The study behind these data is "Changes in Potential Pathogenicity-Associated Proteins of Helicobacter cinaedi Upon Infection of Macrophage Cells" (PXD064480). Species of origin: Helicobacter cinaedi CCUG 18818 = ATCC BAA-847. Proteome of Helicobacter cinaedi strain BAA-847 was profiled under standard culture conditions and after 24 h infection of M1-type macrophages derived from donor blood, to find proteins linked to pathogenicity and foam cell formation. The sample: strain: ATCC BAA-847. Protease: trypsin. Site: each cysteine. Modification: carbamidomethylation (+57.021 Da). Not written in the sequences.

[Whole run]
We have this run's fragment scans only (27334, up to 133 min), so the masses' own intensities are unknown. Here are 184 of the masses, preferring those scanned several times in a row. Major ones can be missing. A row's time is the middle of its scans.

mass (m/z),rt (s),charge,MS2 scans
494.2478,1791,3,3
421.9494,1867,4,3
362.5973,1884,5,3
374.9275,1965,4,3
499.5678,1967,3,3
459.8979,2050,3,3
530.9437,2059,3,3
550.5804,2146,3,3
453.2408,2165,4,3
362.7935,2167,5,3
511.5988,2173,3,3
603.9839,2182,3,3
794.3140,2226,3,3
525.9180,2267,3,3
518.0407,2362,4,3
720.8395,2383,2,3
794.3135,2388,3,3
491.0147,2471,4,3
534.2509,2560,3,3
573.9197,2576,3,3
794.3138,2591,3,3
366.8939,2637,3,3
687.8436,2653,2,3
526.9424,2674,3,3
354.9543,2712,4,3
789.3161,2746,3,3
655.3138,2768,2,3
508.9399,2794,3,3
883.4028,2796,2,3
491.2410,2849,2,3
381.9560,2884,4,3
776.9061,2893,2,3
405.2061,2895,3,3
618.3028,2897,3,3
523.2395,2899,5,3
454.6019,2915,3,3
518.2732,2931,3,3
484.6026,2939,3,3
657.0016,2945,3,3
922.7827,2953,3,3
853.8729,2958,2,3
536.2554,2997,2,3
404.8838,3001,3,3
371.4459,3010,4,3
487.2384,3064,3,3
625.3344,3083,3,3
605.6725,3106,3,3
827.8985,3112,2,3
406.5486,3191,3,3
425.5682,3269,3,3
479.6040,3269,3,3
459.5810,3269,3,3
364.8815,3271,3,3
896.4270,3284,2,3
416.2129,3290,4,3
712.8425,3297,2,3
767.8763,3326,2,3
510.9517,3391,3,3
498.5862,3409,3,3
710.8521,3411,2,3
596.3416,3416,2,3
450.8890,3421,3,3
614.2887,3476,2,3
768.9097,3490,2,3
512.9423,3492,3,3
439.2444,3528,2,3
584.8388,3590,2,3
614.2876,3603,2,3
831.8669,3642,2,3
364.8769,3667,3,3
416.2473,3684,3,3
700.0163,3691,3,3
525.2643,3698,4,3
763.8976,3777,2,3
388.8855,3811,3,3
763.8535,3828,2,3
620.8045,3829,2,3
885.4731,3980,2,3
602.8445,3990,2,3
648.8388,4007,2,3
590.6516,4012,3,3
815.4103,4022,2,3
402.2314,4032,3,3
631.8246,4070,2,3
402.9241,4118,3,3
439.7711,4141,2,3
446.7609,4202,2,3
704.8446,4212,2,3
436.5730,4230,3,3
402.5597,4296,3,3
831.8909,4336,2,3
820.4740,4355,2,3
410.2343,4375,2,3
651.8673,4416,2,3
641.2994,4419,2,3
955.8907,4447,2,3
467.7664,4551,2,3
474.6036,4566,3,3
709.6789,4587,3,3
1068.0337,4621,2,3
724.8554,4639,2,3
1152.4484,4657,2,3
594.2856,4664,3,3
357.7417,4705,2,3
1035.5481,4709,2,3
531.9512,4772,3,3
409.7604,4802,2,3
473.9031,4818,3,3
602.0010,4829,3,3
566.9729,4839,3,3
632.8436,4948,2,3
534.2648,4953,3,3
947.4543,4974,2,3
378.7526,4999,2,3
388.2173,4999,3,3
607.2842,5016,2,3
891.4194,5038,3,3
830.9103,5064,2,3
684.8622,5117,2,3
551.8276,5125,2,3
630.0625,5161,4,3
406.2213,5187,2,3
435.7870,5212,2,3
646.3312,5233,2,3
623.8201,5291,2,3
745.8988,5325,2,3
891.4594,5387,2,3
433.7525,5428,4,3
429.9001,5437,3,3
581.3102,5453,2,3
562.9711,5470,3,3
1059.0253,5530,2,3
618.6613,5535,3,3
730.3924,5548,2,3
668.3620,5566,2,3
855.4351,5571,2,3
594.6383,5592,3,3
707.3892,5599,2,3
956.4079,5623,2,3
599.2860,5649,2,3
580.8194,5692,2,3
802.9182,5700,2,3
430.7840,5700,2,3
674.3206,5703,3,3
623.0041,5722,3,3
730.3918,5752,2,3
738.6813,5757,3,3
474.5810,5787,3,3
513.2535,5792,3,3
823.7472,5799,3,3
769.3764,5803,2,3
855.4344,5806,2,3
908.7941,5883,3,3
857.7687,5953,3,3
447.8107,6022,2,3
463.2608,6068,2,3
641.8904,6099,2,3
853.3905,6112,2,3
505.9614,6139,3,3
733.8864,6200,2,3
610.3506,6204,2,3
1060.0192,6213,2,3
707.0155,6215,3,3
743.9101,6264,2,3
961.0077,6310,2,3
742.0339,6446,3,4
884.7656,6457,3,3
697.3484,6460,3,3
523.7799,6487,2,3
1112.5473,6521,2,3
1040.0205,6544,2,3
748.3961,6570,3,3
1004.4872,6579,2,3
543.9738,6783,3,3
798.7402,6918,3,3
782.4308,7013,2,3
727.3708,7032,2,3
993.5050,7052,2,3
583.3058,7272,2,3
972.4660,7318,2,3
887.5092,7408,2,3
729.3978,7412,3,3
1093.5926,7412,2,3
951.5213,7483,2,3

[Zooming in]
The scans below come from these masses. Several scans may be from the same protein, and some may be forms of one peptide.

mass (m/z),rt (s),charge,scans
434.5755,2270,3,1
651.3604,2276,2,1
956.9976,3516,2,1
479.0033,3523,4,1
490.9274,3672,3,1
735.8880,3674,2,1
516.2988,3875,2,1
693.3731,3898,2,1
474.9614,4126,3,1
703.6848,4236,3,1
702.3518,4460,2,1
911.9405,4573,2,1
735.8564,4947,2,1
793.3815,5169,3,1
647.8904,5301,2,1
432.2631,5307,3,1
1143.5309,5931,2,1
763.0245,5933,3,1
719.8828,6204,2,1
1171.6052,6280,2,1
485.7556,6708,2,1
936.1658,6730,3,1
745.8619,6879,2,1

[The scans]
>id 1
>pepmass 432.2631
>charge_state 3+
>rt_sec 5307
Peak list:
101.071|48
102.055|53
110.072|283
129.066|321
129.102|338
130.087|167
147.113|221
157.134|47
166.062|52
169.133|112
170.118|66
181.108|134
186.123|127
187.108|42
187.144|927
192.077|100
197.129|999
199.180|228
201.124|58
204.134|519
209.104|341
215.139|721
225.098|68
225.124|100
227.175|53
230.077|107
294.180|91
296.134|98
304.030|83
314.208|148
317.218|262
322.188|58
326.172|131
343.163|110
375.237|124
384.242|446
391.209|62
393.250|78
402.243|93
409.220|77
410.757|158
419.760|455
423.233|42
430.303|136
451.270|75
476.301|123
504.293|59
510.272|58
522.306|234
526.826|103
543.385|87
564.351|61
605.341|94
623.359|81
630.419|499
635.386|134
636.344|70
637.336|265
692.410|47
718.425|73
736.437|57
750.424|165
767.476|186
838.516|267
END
Possible peptides:
#1 EITIAHSLLLGK: firm
Annotated peaks: 147.113 y(1)+, 204.134 y(2)+, 317.218 y(3)+, 430.303 y(4)+, 543.385 y(5)+, 630.419 y(6)+, 767.476 y(7)+, 384.242 y(7)++, 838.516 y(8)+, 419.760 y(8)++, 476.301 y(9)++, 526.826 y(10)++, 129.102 y(1)-H2O+, 130.087 y(1)-NH3+, 186.123 y(2)-H2O+, 187.108 y(2)-NH3+, 375.237 y(7)-H2O++, 410.757 y(8)-H2O++, 225.124 b(2)-H2O+, 326.172 b(3)-H2O+, 102.055 a(1)+, 215.139 a(2)+, 181.108 int(AH-CO), 199.180 int(LL-CO), 201.124 int(SL), 209.104 int(AH), 225.098 int(HS), 227.175 int(LL), 296.134 int(AHS), 314.208 int(SLL), 322.188 int(IAH), 409.220 int(IAHS), 423.233 int(TIAH), 451.270 int(HSLL), 110.072 imm(H)

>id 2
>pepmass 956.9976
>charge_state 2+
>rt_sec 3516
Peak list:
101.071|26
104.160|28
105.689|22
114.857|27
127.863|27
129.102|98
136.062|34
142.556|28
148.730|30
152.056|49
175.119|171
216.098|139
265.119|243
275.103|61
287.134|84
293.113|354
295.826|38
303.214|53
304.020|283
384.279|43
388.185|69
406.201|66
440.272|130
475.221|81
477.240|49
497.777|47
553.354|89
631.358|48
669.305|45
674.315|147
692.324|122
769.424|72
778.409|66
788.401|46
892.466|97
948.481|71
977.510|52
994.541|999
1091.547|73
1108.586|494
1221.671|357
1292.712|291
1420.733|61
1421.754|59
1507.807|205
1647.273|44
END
Possible peptides:
#1 EYISQALNPQSEIHKR: firm
Annotated peaks: 175.119 y(1)+, 303.214 y(2)+, 440.272 y(3)+, 553.354 y(4)+, 769.424 y(6)+, 994.541 y(8)+, 497.777 y(8)++, 1108.586 y(9)+, 1221.671 y(10)+, 1292.712 y(11)+, 1507.807 y(13)+, 892.466 y(15)++, 293.113 b(2)+, 406.201 b(3)+, 692.324 b(6)+, 977.510 y(8)-NH3+, 1091.547 y(9)-NH3+, 275.103 b(2)-H2O+, 388.185 b(3)-H2O+, 475.221 b(4)-H2O+, 674.315 b(6)-H2O+, 265.119 a(2)+, 948.481 p-NH3++, 216.098 int(SQ), 287.134 int(SQA), 101.071 imm(Q)

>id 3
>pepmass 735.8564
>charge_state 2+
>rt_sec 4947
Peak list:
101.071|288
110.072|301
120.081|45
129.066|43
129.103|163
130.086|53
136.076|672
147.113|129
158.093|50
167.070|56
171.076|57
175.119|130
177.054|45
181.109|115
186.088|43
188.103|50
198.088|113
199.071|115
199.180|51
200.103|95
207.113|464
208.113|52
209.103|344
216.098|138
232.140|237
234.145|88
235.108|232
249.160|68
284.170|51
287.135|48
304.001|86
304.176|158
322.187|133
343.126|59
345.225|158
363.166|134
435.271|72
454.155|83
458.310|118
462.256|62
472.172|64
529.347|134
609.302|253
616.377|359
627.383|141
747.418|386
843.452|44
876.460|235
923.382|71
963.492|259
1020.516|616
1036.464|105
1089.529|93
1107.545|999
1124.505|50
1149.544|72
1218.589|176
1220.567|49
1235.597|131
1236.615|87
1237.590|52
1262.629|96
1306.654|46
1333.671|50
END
Possible peptides: no peptide assigned

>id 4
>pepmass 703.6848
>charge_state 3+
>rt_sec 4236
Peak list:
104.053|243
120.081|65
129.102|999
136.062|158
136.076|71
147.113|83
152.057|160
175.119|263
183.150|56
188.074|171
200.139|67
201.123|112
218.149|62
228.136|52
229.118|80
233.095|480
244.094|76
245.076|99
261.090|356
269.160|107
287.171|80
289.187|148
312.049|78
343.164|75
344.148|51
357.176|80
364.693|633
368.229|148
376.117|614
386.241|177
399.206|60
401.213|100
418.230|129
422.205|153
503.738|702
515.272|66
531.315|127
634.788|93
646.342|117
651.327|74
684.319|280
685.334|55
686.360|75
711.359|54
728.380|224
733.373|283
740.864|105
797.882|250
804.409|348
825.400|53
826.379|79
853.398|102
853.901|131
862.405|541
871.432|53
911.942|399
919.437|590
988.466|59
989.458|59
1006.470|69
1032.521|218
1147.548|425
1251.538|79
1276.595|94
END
Possible peptides:
#1 GTKVENIVFDYN[Deamidated]GRNPER: firm
Annotated peaks: 175.119 y(1)+, 401.213 y(3)+, 728.380 y(6)+, 364.693 y(6)++, 422.205 y(7)++, 1006.470 y(8)+, 503.738 y(8)++, 634.788 y(10)++, 684.319 y(11)++, 740.864 y(12)++, 862.405 y(14)++, 911.942 y(15)++, 287.171 b(3)+, 386.241 b(4)+, 711.359 y(6)-NH3+, 825.400 y(7)-H2O+, 826.379 y(7)-NH3+, 988.466 y(8)-H2O+, 1251.538 y(10)-NH3+, 853.398 y(14)-H2O++, 269.160 b(3)-H2O+, 368.229 b(4)-H2O+, 200.139 int(NI-CO), 201.123 int(VE-CO), 228.136 int(NI), 229.118 int(VE), 244.094 int(EN), 357.176 int(ENI), 120.081 imm(F), 136.076 imm(Y), 853.901 y(14)-H2O++ isotope

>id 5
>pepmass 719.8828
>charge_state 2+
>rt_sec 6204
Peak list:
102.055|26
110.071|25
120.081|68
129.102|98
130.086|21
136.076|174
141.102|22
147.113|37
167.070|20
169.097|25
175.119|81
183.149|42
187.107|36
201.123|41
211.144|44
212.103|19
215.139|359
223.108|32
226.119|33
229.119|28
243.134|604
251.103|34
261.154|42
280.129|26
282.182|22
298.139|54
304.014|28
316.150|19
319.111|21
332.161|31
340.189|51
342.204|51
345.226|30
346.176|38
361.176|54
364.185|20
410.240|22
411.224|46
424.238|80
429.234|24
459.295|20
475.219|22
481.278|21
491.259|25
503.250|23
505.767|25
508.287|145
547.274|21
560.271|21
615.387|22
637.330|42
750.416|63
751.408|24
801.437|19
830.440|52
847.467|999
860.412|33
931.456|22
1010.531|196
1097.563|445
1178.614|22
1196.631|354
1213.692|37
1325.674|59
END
Possible peptides:
#1 IEVSYPLEYGIR: firm
Annotated peaks: 175.119 y(1)+, 345.226 y(3)+, 508.287 y(4)+, 637.330 y(5)+, 750.416 y(6)+, 847.467 y(7)+, 424.238 y(7)++, 1010.531 y(8)+, 505.767 y(8)++, 1097.563 y(9)+, 1196.631 y(10)+, 1325.674 y(11)+, 243.134 b(2)+, 342.204 b(3)+, 429.234 b(4)+, 491.259 y(4)-NH3+, 830.440 y(7)-NH3+, 1178.614 y(10)-H2O+, 411.224 b(4)-H2O+, 215.139 a(2)+, 169.097 int(VS-H2O), 183.149 int(PL-CO), 187.107 int(VS), 201.123 int(EV-CO), 211.144 int(PL), 223.108 int(SY-CO), 229.119 int(EV), 251.103 int(SY), 298.139 int(EVS-H2O), 316.150 int(EVS), 340.189 int(PLE), 503.250 int(YPLE), 560.271 int(PLEYG), 102.055 imm(E), 136.076 imm(Y)

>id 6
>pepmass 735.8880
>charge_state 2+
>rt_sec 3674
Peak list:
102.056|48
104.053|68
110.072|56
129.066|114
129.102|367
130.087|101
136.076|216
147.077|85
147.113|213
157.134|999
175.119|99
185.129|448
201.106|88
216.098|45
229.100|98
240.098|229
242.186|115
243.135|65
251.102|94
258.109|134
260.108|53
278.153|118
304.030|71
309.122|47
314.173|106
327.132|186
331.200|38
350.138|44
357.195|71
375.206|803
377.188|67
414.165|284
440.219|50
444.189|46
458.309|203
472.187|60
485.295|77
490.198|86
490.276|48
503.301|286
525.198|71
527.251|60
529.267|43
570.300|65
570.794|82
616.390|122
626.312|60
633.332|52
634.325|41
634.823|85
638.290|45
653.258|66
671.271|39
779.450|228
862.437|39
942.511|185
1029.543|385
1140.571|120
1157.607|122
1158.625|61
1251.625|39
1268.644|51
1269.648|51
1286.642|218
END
Possible peptides:
#1 AIEQSYYLKPMK: firm
Annotated peaks: 147.113 y(1)+, 278.153 y(2)+, 375.206 y(3)+, 503.301 y(4)+, 616.390 y(5)+, 779.450 y(6)+, 942.511 y(7)+, 1029.543 y(8)+, 1157.607 y(9)+, 1286.642 y(10)+, 185.129 b(2)+, 314.173 b(3)+, 529.267 b(5)+, 129.102 y(1)-H2O+, 130.087 y(1)-NH3+, 357.195 y(3)-H2O+, 1140.571 y(9)-NH3+, 570.300 y(9)-H2O++, 570.794 y(9)-NH3++, 1268.644 y(10)-H2O+, 634.823 y(10)-H2O++, 157.134 a(2)+, 201.106 int(PM-CO), 216.098 int(QS), 229.100 int(PM), 240.098 int(EQ-H2O), 242.186 int(LK), 243.135 int(IE), 251.102 int(SY), 258.109 int(EQ), 327.132 int(YY), 414.165 int(SYY), 440.219 int(YYL), 527.251 int(SYYL), 102.056 imm(E), 104.053 imm(M), 136.076 imm(Y), 1269.648 y(10)-H2O+ isotope

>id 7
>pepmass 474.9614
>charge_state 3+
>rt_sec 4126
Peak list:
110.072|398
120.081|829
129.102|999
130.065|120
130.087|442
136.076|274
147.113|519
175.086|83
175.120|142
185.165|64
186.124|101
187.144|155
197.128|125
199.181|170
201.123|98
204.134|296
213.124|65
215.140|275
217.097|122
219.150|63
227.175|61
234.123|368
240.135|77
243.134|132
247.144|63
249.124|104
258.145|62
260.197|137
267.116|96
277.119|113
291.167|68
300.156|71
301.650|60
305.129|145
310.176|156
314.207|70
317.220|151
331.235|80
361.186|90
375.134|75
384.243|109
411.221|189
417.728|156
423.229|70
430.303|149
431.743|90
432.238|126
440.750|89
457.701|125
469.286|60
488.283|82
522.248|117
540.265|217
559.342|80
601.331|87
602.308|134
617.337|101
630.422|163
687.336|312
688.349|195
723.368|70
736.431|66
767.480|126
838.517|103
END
Against scan 1, the neutral mass is about 128.09 Da heavier. The peaks in common include scan 1's y(1)+, y(2)+, y(3)+, y(4)+, y(6)+, y(7)+, y(7)++ and y(8)+.
Possible peptides:
#1 KEITIAHSLLLGK: firm
Annotated peaks: 147.113 y(1)+, 204.134 y(2)+, 317.220 y(3)+, 430.303 y(4)+, 630.422 y(6)+, 767.480 y(7)+, 384.243 y(7)++, 838.517 y(8)+, 258.145 b(2)+, 440.750 b(8)++, 129.102 y(1)-H2O+, 130.087 y(1)-NH3+, 186.124 y(2)-H2O+, 240.135 b(2)-H2O+, 431.743 b(8)-H2O++, 432.238 b(8)-NH3++, 488.283 b(9)-H2O++, 469.286 p-NH3+++, 314.207 int(SLL), 110.072 imm(H)

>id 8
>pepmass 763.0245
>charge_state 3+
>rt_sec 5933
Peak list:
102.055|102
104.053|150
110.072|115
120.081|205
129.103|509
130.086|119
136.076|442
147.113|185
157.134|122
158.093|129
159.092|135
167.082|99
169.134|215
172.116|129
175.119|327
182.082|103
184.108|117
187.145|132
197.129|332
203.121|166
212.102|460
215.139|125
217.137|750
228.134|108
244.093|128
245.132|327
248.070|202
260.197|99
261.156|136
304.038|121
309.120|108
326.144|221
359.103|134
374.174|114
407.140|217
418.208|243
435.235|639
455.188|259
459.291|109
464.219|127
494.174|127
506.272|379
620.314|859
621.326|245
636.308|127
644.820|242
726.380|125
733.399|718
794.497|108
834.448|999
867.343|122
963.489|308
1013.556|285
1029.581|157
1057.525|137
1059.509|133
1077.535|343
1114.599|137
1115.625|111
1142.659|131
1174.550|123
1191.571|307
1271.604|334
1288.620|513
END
Possible peptides:
#1 MLESCYTLPNNETLNAPYR isolated at M+1: firm
Annotated peaks: 175.119 y(1)+, 435.235 y(3)+, 506.272 y(4)+, 620.314 y(5)+, 733.399 y(6)+, 834.448 y(7)+, 963.489 y(8)+, 1077.535 y(9)+, 1191.571 y(10)+, 1288.620 y(11)+, 644.820 y(11)++, 245.132 b(2)+, 374.174 b(3)+, 158.093 y(1)-NH3+, 418.208 y(3)-NH3+, 1174.550 y(10)-NH3+, 1271.604 y(11)-NH3+, 636.308 y(11)-NH3++, 867.343 b(7)-H2O+, 217.137 a(2)+, 184.108 int(PN-CO), 187.145 int(TL-CO), 197.129 int(TL-H2O), 212.102 int(PN), 215.139 int(TL), 228.134 int(LN), 244.093 int(NE), 248.070 int(SC), 326.144 int(PNN), 455.188 int(PNNE), 102.055 imm(E), 104.053 imm(M), 136.076 imm(Y)

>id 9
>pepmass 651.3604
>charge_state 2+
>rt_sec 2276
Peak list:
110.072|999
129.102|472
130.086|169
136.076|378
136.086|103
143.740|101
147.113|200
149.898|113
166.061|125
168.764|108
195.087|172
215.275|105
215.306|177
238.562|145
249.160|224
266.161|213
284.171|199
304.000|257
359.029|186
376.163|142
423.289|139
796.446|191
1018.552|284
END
Possible peptides:
#1 TPGHLHLYVHK: good
Annotated peaks: 147.113 y(1)+, 284.171 y(2)+, 796.446 y(6)+, 1018.552 b(9)+, 129.102 y(1)-H2O+, 130.086 y(1)-NH3+, 266.161 y(2)-H2O+, 195.087 int(GH), 110.072 imm(H), 136.076 imm(Y)

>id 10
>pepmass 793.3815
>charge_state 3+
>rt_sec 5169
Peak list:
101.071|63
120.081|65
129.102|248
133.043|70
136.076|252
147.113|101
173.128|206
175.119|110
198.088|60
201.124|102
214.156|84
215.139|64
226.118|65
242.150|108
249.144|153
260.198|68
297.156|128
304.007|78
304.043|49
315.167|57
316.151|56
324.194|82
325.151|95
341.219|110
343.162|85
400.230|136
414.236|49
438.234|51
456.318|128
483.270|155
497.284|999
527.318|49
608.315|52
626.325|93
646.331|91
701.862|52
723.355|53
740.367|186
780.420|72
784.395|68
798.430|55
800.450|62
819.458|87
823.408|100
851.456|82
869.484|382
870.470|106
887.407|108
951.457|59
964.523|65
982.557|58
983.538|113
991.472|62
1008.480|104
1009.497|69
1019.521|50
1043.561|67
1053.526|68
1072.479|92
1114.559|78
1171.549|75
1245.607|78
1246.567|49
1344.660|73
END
Possible peptides: unknown

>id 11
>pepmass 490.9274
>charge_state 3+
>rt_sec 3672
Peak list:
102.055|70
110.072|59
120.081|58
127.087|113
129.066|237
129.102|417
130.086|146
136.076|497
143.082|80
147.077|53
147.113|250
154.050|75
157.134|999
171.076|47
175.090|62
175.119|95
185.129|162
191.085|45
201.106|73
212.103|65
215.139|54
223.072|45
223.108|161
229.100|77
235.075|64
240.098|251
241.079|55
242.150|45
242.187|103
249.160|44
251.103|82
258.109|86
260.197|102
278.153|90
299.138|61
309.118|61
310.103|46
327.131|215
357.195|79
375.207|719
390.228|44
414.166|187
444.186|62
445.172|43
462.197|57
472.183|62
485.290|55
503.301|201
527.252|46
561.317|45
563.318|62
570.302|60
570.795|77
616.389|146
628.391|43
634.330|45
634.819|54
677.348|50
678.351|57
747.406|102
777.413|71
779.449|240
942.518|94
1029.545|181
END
The same neutral mass as scan 6, in a different charge state and at about the same time. The peaks in common include that scan's y(1)+, y(2)+, y(3)+, y(4)+, y(5)+, y(6)+, y(7)+ and y(8)+.
Possible peptides:
#1 AIEQSYYLKPMK: firm
Annotated peaks: 147.113 y(1)+, 278.153 y(2)+, 375.207 y(3)+, 503.301 y(4)+, 616.389 y(5)+, 779.449 y(6)+, 390.228 y(6)++, 942.518 y(7)+, 1029.545 y(8)+, 185.129 b(2)+, 129.102 y(1)-H2O+, 130.086 y(1)-NH3+, 357.195 y(3)-H2O+, 485.290 y(4)-H2O+, 570.302 y(9)-H2O++, 570.795 y(9)-NH3++, 634.819 y(10)-H2O++, 157.134 a(2)+, 201.106 int(PM-CO), 223.108 int(SY-CO), 229.100 int(PM), 240.098 int(EQ-H2O), 242.187 int(LK), 251.103 int(SY), 258.109 int(EQ), 414.166 int(SYY), 527.252 int(SYYL), 102.055 imm(E), 136.076 imm(Y)

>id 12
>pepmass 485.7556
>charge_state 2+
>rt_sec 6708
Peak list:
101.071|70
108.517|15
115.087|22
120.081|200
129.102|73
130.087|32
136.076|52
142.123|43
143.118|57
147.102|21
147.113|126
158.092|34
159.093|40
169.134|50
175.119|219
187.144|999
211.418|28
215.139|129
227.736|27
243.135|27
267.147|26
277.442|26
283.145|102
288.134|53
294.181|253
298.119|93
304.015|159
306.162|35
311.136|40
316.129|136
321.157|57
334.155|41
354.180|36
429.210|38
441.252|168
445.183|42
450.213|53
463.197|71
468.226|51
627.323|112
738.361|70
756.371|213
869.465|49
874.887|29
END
Possible peptides:
#1 TLEWFFK: firm
Annotated peaks: 147.113 y(1)+, 294.181 y(2)+, 441.252 y(3)+, 627.323 y(4)+, 756.371 y(5)+, 869.465 y(6)+, 215.139 b(2)+, 129.102 y(1)-H2O+, 130.087 y(1)-NH3+, 738.361 y(5)-H2O+, 187.144 a(2)+, 243.135 int(LE), 288.134 int(EW-CO), 298.119 int(EW-H2O), 306.162 int(WF-CO), 316.129 int(EW), 334.155 int(WF), 429.210 int(LEW), 463.197 int(EWF), 120.081 imm(F), 159.093 imm(W)

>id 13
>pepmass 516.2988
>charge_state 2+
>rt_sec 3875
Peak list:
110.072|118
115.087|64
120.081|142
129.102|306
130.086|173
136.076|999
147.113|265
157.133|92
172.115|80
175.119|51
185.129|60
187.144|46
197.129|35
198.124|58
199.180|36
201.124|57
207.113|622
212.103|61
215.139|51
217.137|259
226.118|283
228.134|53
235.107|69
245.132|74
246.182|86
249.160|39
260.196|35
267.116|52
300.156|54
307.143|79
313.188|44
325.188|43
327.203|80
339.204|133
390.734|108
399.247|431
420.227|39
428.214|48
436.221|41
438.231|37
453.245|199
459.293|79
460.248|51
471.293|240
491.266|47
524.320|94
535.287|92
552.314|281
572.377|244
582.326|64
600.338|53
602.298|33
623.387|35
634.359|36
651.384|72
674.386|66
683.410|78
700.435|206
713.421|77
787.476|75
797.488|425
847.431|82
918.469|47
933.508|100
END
Possible peptides:
#1 AYPQLNVVK: firm
Annotated peaks: 147.113 y(1)+, 246.182 y(2)+, 459.293 y(4)+, 572.377 y(5)+, 700.435 y(6)+, 797.488 y(7)+, 399.247 y(7)++, 235.107 b(2)+, 129.102 y(1)-H2O+, 130.086 y(1)-NH3+, 683.410 y(6)-NH3+, 390.734 y(7)-NH3++, 207.113 a(2)+, 198.124 int(PQ-CO), 226.118 int(PQ), 228.134 int(LN), 313.188 int(NVV), 327.203 int(LNV), 339.204 int(PQL), 453.245 int(PQLN), 552.314 int(PQLNV), 651.384 int(PQLNVV), 136.076 imm(Y)
Likely co-fragmented peptide: LADIQALCK, charge 2, m/z 516.28; its peaks: 185.129 b(2)+, 300.156 b(3)+, 307.143 y(2)+, 420.227 y(3)+, 491.266 y(4)+, 847.431 y(7)+, 918.469 y(8)+

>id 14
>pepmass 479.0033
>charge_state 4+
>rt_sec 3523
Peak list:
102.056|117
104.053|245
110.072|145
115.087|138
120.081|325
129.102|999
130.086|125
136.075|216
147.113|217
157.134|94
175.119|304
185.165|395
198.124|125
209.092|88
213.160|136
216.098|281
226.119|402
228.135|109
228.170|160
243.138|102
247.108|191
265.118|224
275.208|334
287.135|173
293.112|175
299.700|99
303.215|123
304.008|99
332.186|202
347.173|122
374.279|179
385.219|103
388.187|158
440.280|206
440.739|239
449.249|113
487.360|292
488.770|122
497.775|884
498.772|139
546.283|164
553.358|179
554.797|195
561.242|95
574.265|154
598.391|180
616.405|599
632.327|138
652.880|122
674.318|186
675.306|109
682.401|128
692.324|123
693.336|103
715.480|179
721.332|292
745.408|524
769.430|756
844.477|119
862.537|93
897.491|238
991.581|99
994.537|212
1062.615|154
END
Same neutral mass as scan 2, in a different charge state and at about the same time. Recurring here: scan 2's b(2)+, b(6)+, y(1)+, y(2)+, y(4)+, y(6)+, y(8)+ and y(8)++.
Possible peptides:
#1 EYISQALNPQSEIHKR: firm
Annotated peaks: 175.119 y(1)+, 303.215 y(2)+, 553.358 y(4)+, 682.401 y(5)+, 769.430 y(6)+, 385.219 y(6)++, 897.491 y(7)+, 449.249 y(7)++, 994.537 y(8)+, 497.775 y(8)++, 332.186 y(8)+++, 554.797 y(9)++, 293.112 b(2)+, 692.324 b(6)+, 440.739 y(7)-NH3++, 488.770 y(8)-H2O++, 546.283 y(9)-NH3++, 388.187 b(3)-H2O+, 674.318 b(6)-H2O+, 102.056 a(1)+, 265.118 a(2)+, 198.124 int(PQ-CO), 216.098 int(SQ), 226.119 int(PQ), 228.135 int(LN), 287.135 int(SQA), 110.072 imm(H), 136.075 imm(Y)
Likely co-fragmented peptide: MNKAEFVELVKK, charge 3, m/z 479.27; its peaks: 147.113 y(1)+, 275.208 y(2)+, 374.279 y(3)+, 487.360 y(4)+, 574.265 b(5)+, 616.405 y(5)+, 721.332 b(6)+, 862.537 y(7)+, 991.581 y(8)+, 1062.615 y(9)+

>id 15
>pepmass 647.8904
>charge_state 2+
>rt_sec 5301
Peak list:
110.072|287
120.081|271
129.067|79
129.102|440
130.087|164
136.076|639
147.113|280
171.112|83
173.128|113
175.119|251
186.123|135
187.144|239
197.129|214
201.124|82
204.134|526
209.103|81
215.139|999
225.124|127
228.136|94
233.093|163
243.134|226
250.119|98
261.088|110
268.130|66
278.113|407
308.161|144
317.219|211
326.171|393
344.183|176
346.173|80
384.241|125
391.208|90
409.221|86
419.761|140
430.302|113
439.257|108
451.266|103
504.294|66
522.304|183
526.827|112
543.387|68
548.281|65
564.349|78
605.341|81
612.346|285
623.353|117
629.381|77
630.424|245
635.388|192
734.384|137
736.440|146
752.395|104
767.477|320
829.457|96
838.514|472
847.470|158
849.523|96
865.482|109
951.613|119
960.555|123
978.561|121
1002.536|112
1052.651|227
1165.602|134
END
Same neutral mass as scan 1, at another charge and at about the same time. The peaks in common include scan 1's y(4)+, y(5)+, y(6)+, y(7)+, y(7)++, y(8)+, y(8)++ and y(10)++.
Possible peptides:
#1 EITIAHSLLLGK: firm
Annotated peaks: 147.113 y(1)+, 204.134 y(2)+, 317.219 y(3)+, 430.302 y(4)+, 543.387 y(5)+, 630.424 y(6)+, 767.477 y(7)+, 384.241 y(7)++, 838.514 y(8)+, 419.761 y(8)++, 1052.651 y(10)+, 526.827 y(10)++, 243.134 b(2)+, 344.183 b(3)+, 752.395 b(7)+, 865.482 b(8)+, 978.561 b(9)+, 129.102 y(1)-H2O+, 130.087 y(1)-NH3+, 186.123 y(2)-H2O+, 225.124 b(2)-H2O+, 326.171 b(3)-H2O+, 439.257 b(4)-H2O+, 734.384 b(7)-H2O+, 847.470 b(8)-H2O+, 960.555 b(9)-H2O+, 215.139 a(2)+, 171.112 int(LG), 173.128 int(SL-CO), 201.124 int(SL), 209.103 int(AH), 409.221 int(IAHS), 451.266 int(HSLL), 110.072 imm(H)

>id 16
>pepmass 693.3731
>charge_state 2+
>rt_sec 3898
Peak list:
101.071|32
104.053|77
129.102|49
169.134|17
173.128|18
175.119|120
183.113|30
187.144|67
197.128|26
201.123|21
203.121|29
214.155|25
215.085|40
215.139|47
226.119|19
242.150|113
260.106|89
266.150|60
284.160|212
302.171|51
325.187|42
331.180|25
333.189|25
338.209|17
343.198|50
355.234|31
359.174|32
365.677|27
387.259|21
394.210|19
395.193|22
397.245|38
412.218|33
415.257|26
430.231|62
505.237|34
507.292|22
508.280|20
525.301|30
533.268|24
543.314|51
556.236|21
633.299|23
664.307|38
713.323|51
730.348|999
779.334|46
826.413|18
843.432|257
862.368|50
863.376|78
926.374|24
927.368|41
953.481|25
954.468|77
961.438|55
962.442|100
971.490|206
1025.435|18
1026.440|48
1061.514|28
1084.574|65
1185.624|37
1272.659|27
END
Possible peptides:
#1 ISTLQIPQSQDR: firm
Annotated peaks: 175.119 y(1)+, 505.237 y(4)+, 633.299 y(5)+, 730.348 y(6)+, 365.677 y(6)++, 843.432 y(7)+, 971.490 y(8)+, 1084.574 y(9)+, 1185.624 y(10)+, 1272.659 y(11)+, 201.123 b(2)+, 302.171 b(3)+, 415.257 b(4)+, 543.314 b(5)+, 713.323 y(6)-NH3+, 826.413 y(7)-NH3+, 953.481 y(8)-H2O+, 954.468 y(8)-NH3+, 183.113 b(2)-H2O+, 284.160 b(3)-H2O+, 397.245 b(4)-H2O+, 525.301 b(5)-H2O+, 173.128 a(2)+, 387.259 a(4)+, 187.144 int(TL-CO), 197.128 int(TL-H2O), 214.155 int(LQ-CO), 215.139 int(TL), 226.119 int(PQ), 242.150 int(LQ), 325.187 int(TLQ-H2O), 343.198 int(TLQ), 355.234 int(LQI), 430.231 int(STLQ), 556.236 int(PQSQD), 101.071 imm(Q)
Likely co-fragmented peptide: GAMVVM[Oxidation]DMAESAR, charge 2, m/z 692.31; its peaks: 260.106 b(3)+, 333.189 y(3)+, 359.174 b(4)+, 533.268 y(5)+, 664.307 y(6)+, 779.334 y(7)+, 926.374 y(8)+, 1025.435 y(9)+

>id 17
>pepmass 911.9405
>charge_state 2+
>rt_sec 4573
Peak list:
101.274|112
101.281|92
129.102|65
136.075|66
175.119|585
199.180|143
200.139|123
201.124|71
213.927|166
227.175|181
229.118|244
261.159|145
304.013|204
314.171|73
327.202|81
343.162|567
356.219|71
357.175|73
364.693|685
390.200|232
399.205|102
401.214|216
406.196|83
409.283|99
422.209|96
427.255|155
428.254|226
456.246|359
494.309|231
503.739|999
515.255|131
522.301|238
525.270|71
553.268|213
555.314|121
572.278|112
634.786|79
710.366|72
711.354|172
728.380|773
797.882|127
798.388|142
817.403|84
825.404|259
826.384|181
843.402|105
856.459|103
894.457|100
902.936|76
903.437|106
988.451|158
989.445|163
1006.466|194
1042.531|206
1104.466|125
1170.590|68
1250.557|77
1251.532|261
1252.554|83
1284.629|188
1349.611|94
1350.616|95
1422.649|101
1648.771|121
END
Against scan 4, this peptide measures about 286.17 Da lighter. Recurring here: scan 4's y(1)+, y(3)+, y(6)+, y(7)++, y(8)+, y(8)++ and y(10)++.
Possible peptides:
#1 VENIVFDYN[Deamidated]GRNPER: firm
Annotated peaks: 175.119 y(1)+, 401.214 y(3)+, 515.255 y(4)+, 728.380 y(6)+, 843.402 y(7)+, 422.209 y(7)++, 1006.466 y(8)+, 503.739 y(8)++, 634.786 y(10)++, 797.882 y(13)++, 229.118 b(2)+, 343.162 b(3)+, 456.246 b(4)+, 555.314 b(5)+, 817.403 b(7)+, 1422.649 b(12)+, 1648.771 b(14)+, 710.366 y(6)-H2O+, 711.354 y(6)-NH3+, 825.404 y(7)-H2O+, 826.384 y(7)-NH3+, 988.451 y(8)-H2O+, 989.445 y(8)-NH3+, 1104.466 y(9)-NH3+, 1250.557 y(10)-H2O+, 1251.532 y(10)-NH3+, 1349.611 y(11)-H2O+, 1350.616 y(11)-NH3+, 201.124 a(2)+, 902.936 p-H2O++, 903.437 p-NH3++, 327.202 int(NIV), 357.175 int(ENI), 136.075 imm(Y), 798.388 y(13)++ isotope

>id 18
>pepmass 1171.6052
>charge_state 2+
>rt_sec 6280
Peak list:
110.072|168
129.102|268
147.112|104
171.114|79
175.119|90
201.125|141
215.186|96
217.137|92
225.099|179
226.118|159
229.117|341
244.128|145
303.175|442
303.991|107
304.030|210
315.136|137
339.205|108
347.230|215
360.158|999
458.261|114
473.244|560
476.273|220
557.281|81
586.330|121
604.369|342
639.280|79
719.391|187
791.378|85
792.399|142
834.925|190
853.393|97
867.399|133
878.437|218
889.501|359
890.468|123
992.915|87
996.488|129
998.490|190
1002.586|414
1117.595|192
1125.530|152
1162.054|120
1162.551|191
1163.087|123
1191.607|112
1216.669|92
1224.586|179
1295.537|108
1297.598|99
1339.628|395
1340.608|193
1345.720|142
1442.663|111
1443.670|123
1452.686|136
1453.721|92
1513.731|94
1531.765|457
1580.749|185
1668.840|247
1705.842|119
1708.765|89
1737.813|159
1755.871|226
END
Possible peptides: unidentified

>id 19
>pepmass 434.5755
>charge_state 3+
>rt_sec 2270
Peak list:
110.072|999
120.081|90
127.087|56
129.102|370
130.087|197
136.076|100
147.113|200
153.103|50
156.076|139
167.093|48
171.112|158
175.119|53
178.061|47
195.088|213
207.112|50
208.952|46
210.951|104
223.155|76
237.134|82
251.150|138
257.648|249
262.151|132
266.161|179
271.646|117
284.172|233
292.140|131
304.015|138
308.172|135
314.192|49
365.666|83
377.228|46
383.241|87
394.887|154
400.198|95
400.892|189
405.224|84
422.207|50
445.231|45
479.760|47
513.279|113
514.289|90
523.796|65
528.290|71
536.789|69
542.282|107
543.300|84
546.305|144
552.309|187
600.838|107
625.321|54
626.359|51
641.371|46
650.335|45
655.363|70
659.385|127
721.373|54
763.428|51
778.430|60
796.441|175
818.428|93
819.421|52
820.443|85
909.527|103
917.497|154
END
Same neutral mass as scan 9, in a different charge state and at about the same time. Recurring here: scan 9's y(1)+, y(2)+ and y(6)+.
Possible peptides:
#1 TPGHLHLYVHK: firm
Annotated peaks: 147.113 y(1)+, 284.172 y(2)+, 383.241 y(3)+, 546.305 y(4)+, 659.385 y(5)+, 796.441 y(6)+, 909.527 y(7)+, 523.796 y(8)++, 552.309 y(9)++, 600.838 y(10)++, 400.892 y(10)+++, 129.102 y(1)-H2O+, 130.087 y(1)-NH3+, 266.161 y(2)-H2O+, 528.290 y(4)-H2O+, 625.321 b(6)-H2O+, 171.112 a(2)+, 292.140 int(PGH), 308.172 int(GHL), 400.198 int(YVH), 405.224 int(PGHL), 445.231 int(GHLH), 513.279 int(HLYV), 542.282 int(PGHLH), 655.363 int(PGHLHL), 110.072 imm(H), 136.076 imm(Y)

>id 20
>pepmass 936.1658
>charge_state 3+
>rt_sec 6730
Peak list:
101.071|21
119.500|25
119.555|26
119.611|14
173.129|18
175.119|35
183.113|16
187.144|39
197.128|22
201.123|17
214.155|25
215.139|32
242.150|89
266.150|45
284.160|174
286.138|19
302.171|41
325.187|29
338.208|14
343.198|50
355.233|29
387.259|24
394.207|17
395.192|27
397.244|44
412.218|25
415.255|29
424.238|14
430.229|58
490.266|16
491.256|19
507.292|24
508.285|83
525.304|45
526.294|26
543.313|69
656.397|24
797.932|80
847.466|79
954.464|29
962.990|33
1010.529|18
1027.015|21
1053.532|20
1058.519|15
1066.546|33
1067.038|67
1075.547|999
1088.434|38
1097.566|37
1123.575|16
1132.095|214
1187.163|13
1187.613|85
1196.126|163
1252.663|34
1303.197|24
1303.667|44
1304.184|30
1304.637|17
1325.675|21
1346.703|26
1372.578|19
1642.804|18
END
Possible peptides:
#1 ISTLQIPQSQDRIEVSYPLEYGIR isolated at M+1: firm
Annotated peaks: 175.119 y(1)+, 508.285 y(4)+, 847.466 y(7)+, 424.238 y(7)++, 1010.529 y(8)+, 1097.566 y(9)+, 1325.675 y(11)+, 797.932 y(13)++, 962.990 y(16)++, 1027.015 y(17)++, 1075.547 y(18)++, 1132.095 y(19)++, 1196.126 y(20)++, 1252.663 y(21)++, 1346.703 y(23)++, 201.123 b(2)+, 302.171 b(3)+, 415.255 b(4)+, 543.313 b(5)+, 656.397 b(6)+, 491.256 y(4)-NH3+, 1066.546 y(18)-H2O++, 1067.038 y(18)-NH3++, 1123.575 y(19)-NH3++, 1187.613 y(20)-NH3++, 183.113 b(2)-H2O+, 284.160 b(3)-H2O+, 397.244 b(4)-H2O+, 525.304 b(5)-H2O+, 173.129 a(2)+, 387.259 a(4)+, 187.144 int(TL-CO), 197.128 int(TL-H2O), 214.155 int(LQ-CO), 215.139 int(TL), 242.150 int(LQ), 325.187 int(TLQ-H2O), 343.198 int(TLQ), 355.233 int(LQI), 430.229 int(STLQ), 101.071 imm(Q)

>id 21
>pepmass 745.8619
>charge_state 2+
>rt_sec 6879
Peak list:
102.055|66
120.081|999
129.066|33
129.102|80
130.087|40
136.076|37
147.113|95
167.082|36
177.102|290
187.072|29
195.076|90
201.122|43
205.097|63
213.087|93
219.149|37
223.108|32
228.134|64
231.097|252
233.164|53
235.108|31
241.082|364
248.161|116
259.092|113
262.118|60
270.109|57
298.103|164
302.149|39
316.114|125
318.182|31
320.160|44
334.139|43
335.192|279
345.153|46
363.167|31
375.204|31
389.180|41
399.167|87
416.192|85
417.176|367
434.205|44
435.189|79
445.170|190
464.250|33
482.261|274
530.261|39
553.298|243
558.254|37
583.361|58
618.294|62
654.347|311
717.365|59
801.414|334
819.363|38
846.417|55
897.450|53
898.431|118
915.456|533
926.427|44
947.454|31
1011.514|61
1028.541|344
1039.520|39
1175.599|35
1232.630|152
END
Possible peptides:
#1 EEGFLNFTAFSTK: firm
Annotated peaks: 147.113 y(1)+, 248.161 y(2)+, 335.192 y(3)+, 482.261 y(4)+, 553.298 y(5)+, 654.347 y(6)+, 801.414 y(7)+, 915.456 y(8)+, 1028.541 y(9)+, 1175.599 y(10)+, 1232.630 y(11)+, 259.092 b(2)+, 316.114 b(3)+, 129.102 y(1)-H2O+, 130.087 y(1)-NH3+, 464.250 y(4)-H2O+, 897.450 y(8)-H2O+, 898.431 y(8)-NH3+, 1011.514 y(9)-NH3+, 241.082 b(2)-H2O+, 298.103 b(3)-H2O+, 445.170 b(4)-H2O+, 558.254 b(5)-H2O+, 819.363 b(7)-H2O+, 102.055 a(1)+, 231.097 a(2)+, 177.102 int(GF-CO), 187.072 int(EG), 205.097 int(GF), 228.134 int(LN), 235.108 int(FS), 262.118 int(NF), 302.149 int(FTA-H2O), 318.182 int(GFL), 320.160 int(FTA), 334.139 int(EGF), 345.153 int(NFT-H2O), 363.167 int(NFT), 375.204 int(FLN), 434.205 int(NFTA), 120.081 imm(F)

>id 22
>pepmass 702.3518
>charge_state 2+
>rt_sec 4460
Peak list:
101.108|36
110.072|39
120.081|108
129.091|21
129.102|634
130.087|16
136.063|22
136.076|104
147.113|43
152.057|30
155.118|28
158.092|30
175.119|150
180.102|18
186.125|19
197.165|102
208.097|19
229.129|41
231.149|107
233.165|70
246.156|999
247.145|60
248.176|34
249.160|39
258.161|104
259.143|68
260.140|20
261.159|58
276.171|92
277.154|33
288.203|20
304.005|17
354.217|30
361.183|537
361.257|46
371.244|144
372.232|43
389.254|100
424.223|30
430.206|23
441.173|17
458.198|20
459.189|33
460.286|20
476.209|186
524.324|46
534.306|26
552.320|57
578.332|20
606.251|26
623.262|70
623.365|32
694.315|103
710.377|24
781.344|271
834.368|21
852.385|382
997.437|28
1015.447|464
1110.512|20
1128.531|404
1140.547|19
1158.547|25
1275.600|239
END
Possible peptides: no confident match

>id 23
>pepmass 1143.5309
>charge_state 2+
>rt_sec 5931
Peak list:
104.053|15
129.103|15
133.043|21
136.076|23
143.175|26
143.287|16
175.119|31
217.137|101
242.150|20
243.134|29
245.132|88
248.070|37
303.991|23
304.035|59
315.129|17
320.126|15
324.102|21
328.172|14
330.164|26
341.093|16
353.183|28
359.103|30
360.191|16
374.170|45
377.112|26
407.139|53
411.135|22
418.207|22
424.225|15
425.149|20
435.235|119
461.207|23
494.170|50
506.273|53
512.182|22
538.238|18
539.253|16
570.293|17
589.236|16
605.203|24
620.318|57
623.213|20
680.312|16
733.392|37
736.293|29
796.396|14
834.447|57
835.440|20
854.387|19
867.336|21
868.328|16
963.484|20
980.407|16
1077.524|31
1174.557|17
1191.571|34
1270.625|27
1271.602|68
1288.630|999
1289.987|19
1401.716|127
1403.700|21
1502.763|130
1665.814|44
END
Possible peptides:
#1 MLESCYTLPNNETLNAPYR: firm
Annotated peaks: 175.119 y(1)+, 435.235 y(3)+, 506.273 y(4)+, 620.318 y(5)+, 733.392 y(6)+, 834.447 y(7)+, 963.484 y(8)+, 1077.524 y(9)+, 1191.571 y(10)+, 1288.630 y(11)+, 1401.716 y(12)+, 1502.763 y(13)+, 1665.814 y(14)+, 245.132 b(2)+, 374.170 b(3)+, 461.207 b(4)+, 418.207 y(3)-NH3+, 1174.557 y(10)-NH3+, 1270.625 y(11)-H2O+, 1271.602 y(11)-NH3+, 867.336 b(7)-H2O+, 217.137 a(2)+, 243.134 int(LE), 248.070 int(SC), 324.102 int(CY), 330.164 int(LES), 359.103 int(ESC-H2O), 377.112 int(ESC), 407.139 int(CYT-H2O), 411.135 int(SCY), 425.149 int(CYT), 512.182 int(SCYT), 104.053 imm(M), 133.043 imm(C(cam)), 136.076 imm(Y)

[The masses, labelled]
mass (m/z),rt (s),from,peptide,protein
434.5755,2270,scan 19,TPGHLHLYVHK,DNA primase small subunit (A0ABN0BBF8)
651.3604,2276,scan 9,TPGHLHLYVHK,DNA primase small subunit (A0ABN0BBF8)
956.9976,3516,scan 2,EYISQALNPQSEIHKR,YhcH/YjgK/YiaL family protein (A0AAI8MMA6)
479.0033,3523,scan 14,EYISQALNPQSEIHKR,YhcH/YjgK/YiaL family protein (A0AAI8MMA6)
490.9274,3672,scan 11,AIEQSYYLKPMK,YhcH/YjgK/YiaL family protein (A0AAI8MMA6)
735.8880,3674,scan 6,AIEQSYYLKPMK,YhcH/YjgK/YiaL family protein (A0AAI8MMA6)
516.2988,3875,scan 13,AYPQLNVVK,YhcH/YjgK/YiaL family protein (A0AAI8MMA6)
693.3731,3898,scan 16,ISTLQIPQSQDR,YhcH/YjgK/YiaL family protein (A0AAI8MMA6)
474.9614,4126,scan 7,KEITIAHSLLLGK,DNA primase small subunit (A0ABN0BBF8)
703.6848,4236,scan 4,GTKVENIVFDYN[Deamidated]GRNPER,DNA primase small subunit (A0ABN0BBF8)
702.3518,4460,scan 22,unassigned,-
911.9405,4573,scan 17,VENIVFDYN[Deamidated]GRNPER,DNA primase small subunit (A0ABN0BBF8)
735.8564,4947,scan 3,unassigned,-
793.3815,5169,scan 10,unassigned,-
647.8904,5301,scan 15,EITIAHSLLLGK,DNA primase small subunit (A0ABN0BBF8)
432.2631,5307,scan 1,EITIAHSLLLGK,DNA primase small subunit (A0ABN0BBF8)
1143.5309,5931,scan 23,MLESCYTLPNNETLNAPYR,YhcH/YjgK/YiaL family protein (A0AAI8MMA6)
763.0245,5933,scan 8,MLESCYTLPNNETLNAPYR isolated at M+1,YhcH/YjgK/YiaL family protein (A0AAI8MMA6)
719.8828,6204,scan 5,IEVSYPLEYGIR,YhcH/YjgK/YiaL family protein (A0AAI8MMA6)
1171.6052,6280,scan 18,unassigned,-
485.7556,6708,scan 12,TLEWFFK,YhcH/YjgK/YiaL family protein (A0AAI8MMA6)
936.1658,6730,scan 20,ISTLQIPQSQDRIEVSYPLEYGIR isolated at M+1,YhcH/YjgK/YiaL family protein (A0AAI8MMA6)
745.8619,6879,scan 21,EEGFLNFTAFSTK,DNA primase small subunit (A0ABN0BBF8)

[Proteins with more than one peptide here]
- Scans 1, 4, 7, 9, 15, 17, 19 and 21: 6 peptides of DNA primase small subunit (HCCG_01448, A0ABN0BBF8). These scans cover residues 53-83 and 94-117 of its 178 residues.
- Scans 2, 5, 6, 8, 11, 12, 13, 14, 16, 20 and 23: 8 peptides of YhcH/YjgK/YiaL family protein (HCBAA847_0991, A0AAI8MMA6). These scans cover residues 9-76 and 153-171 of its 220 residues.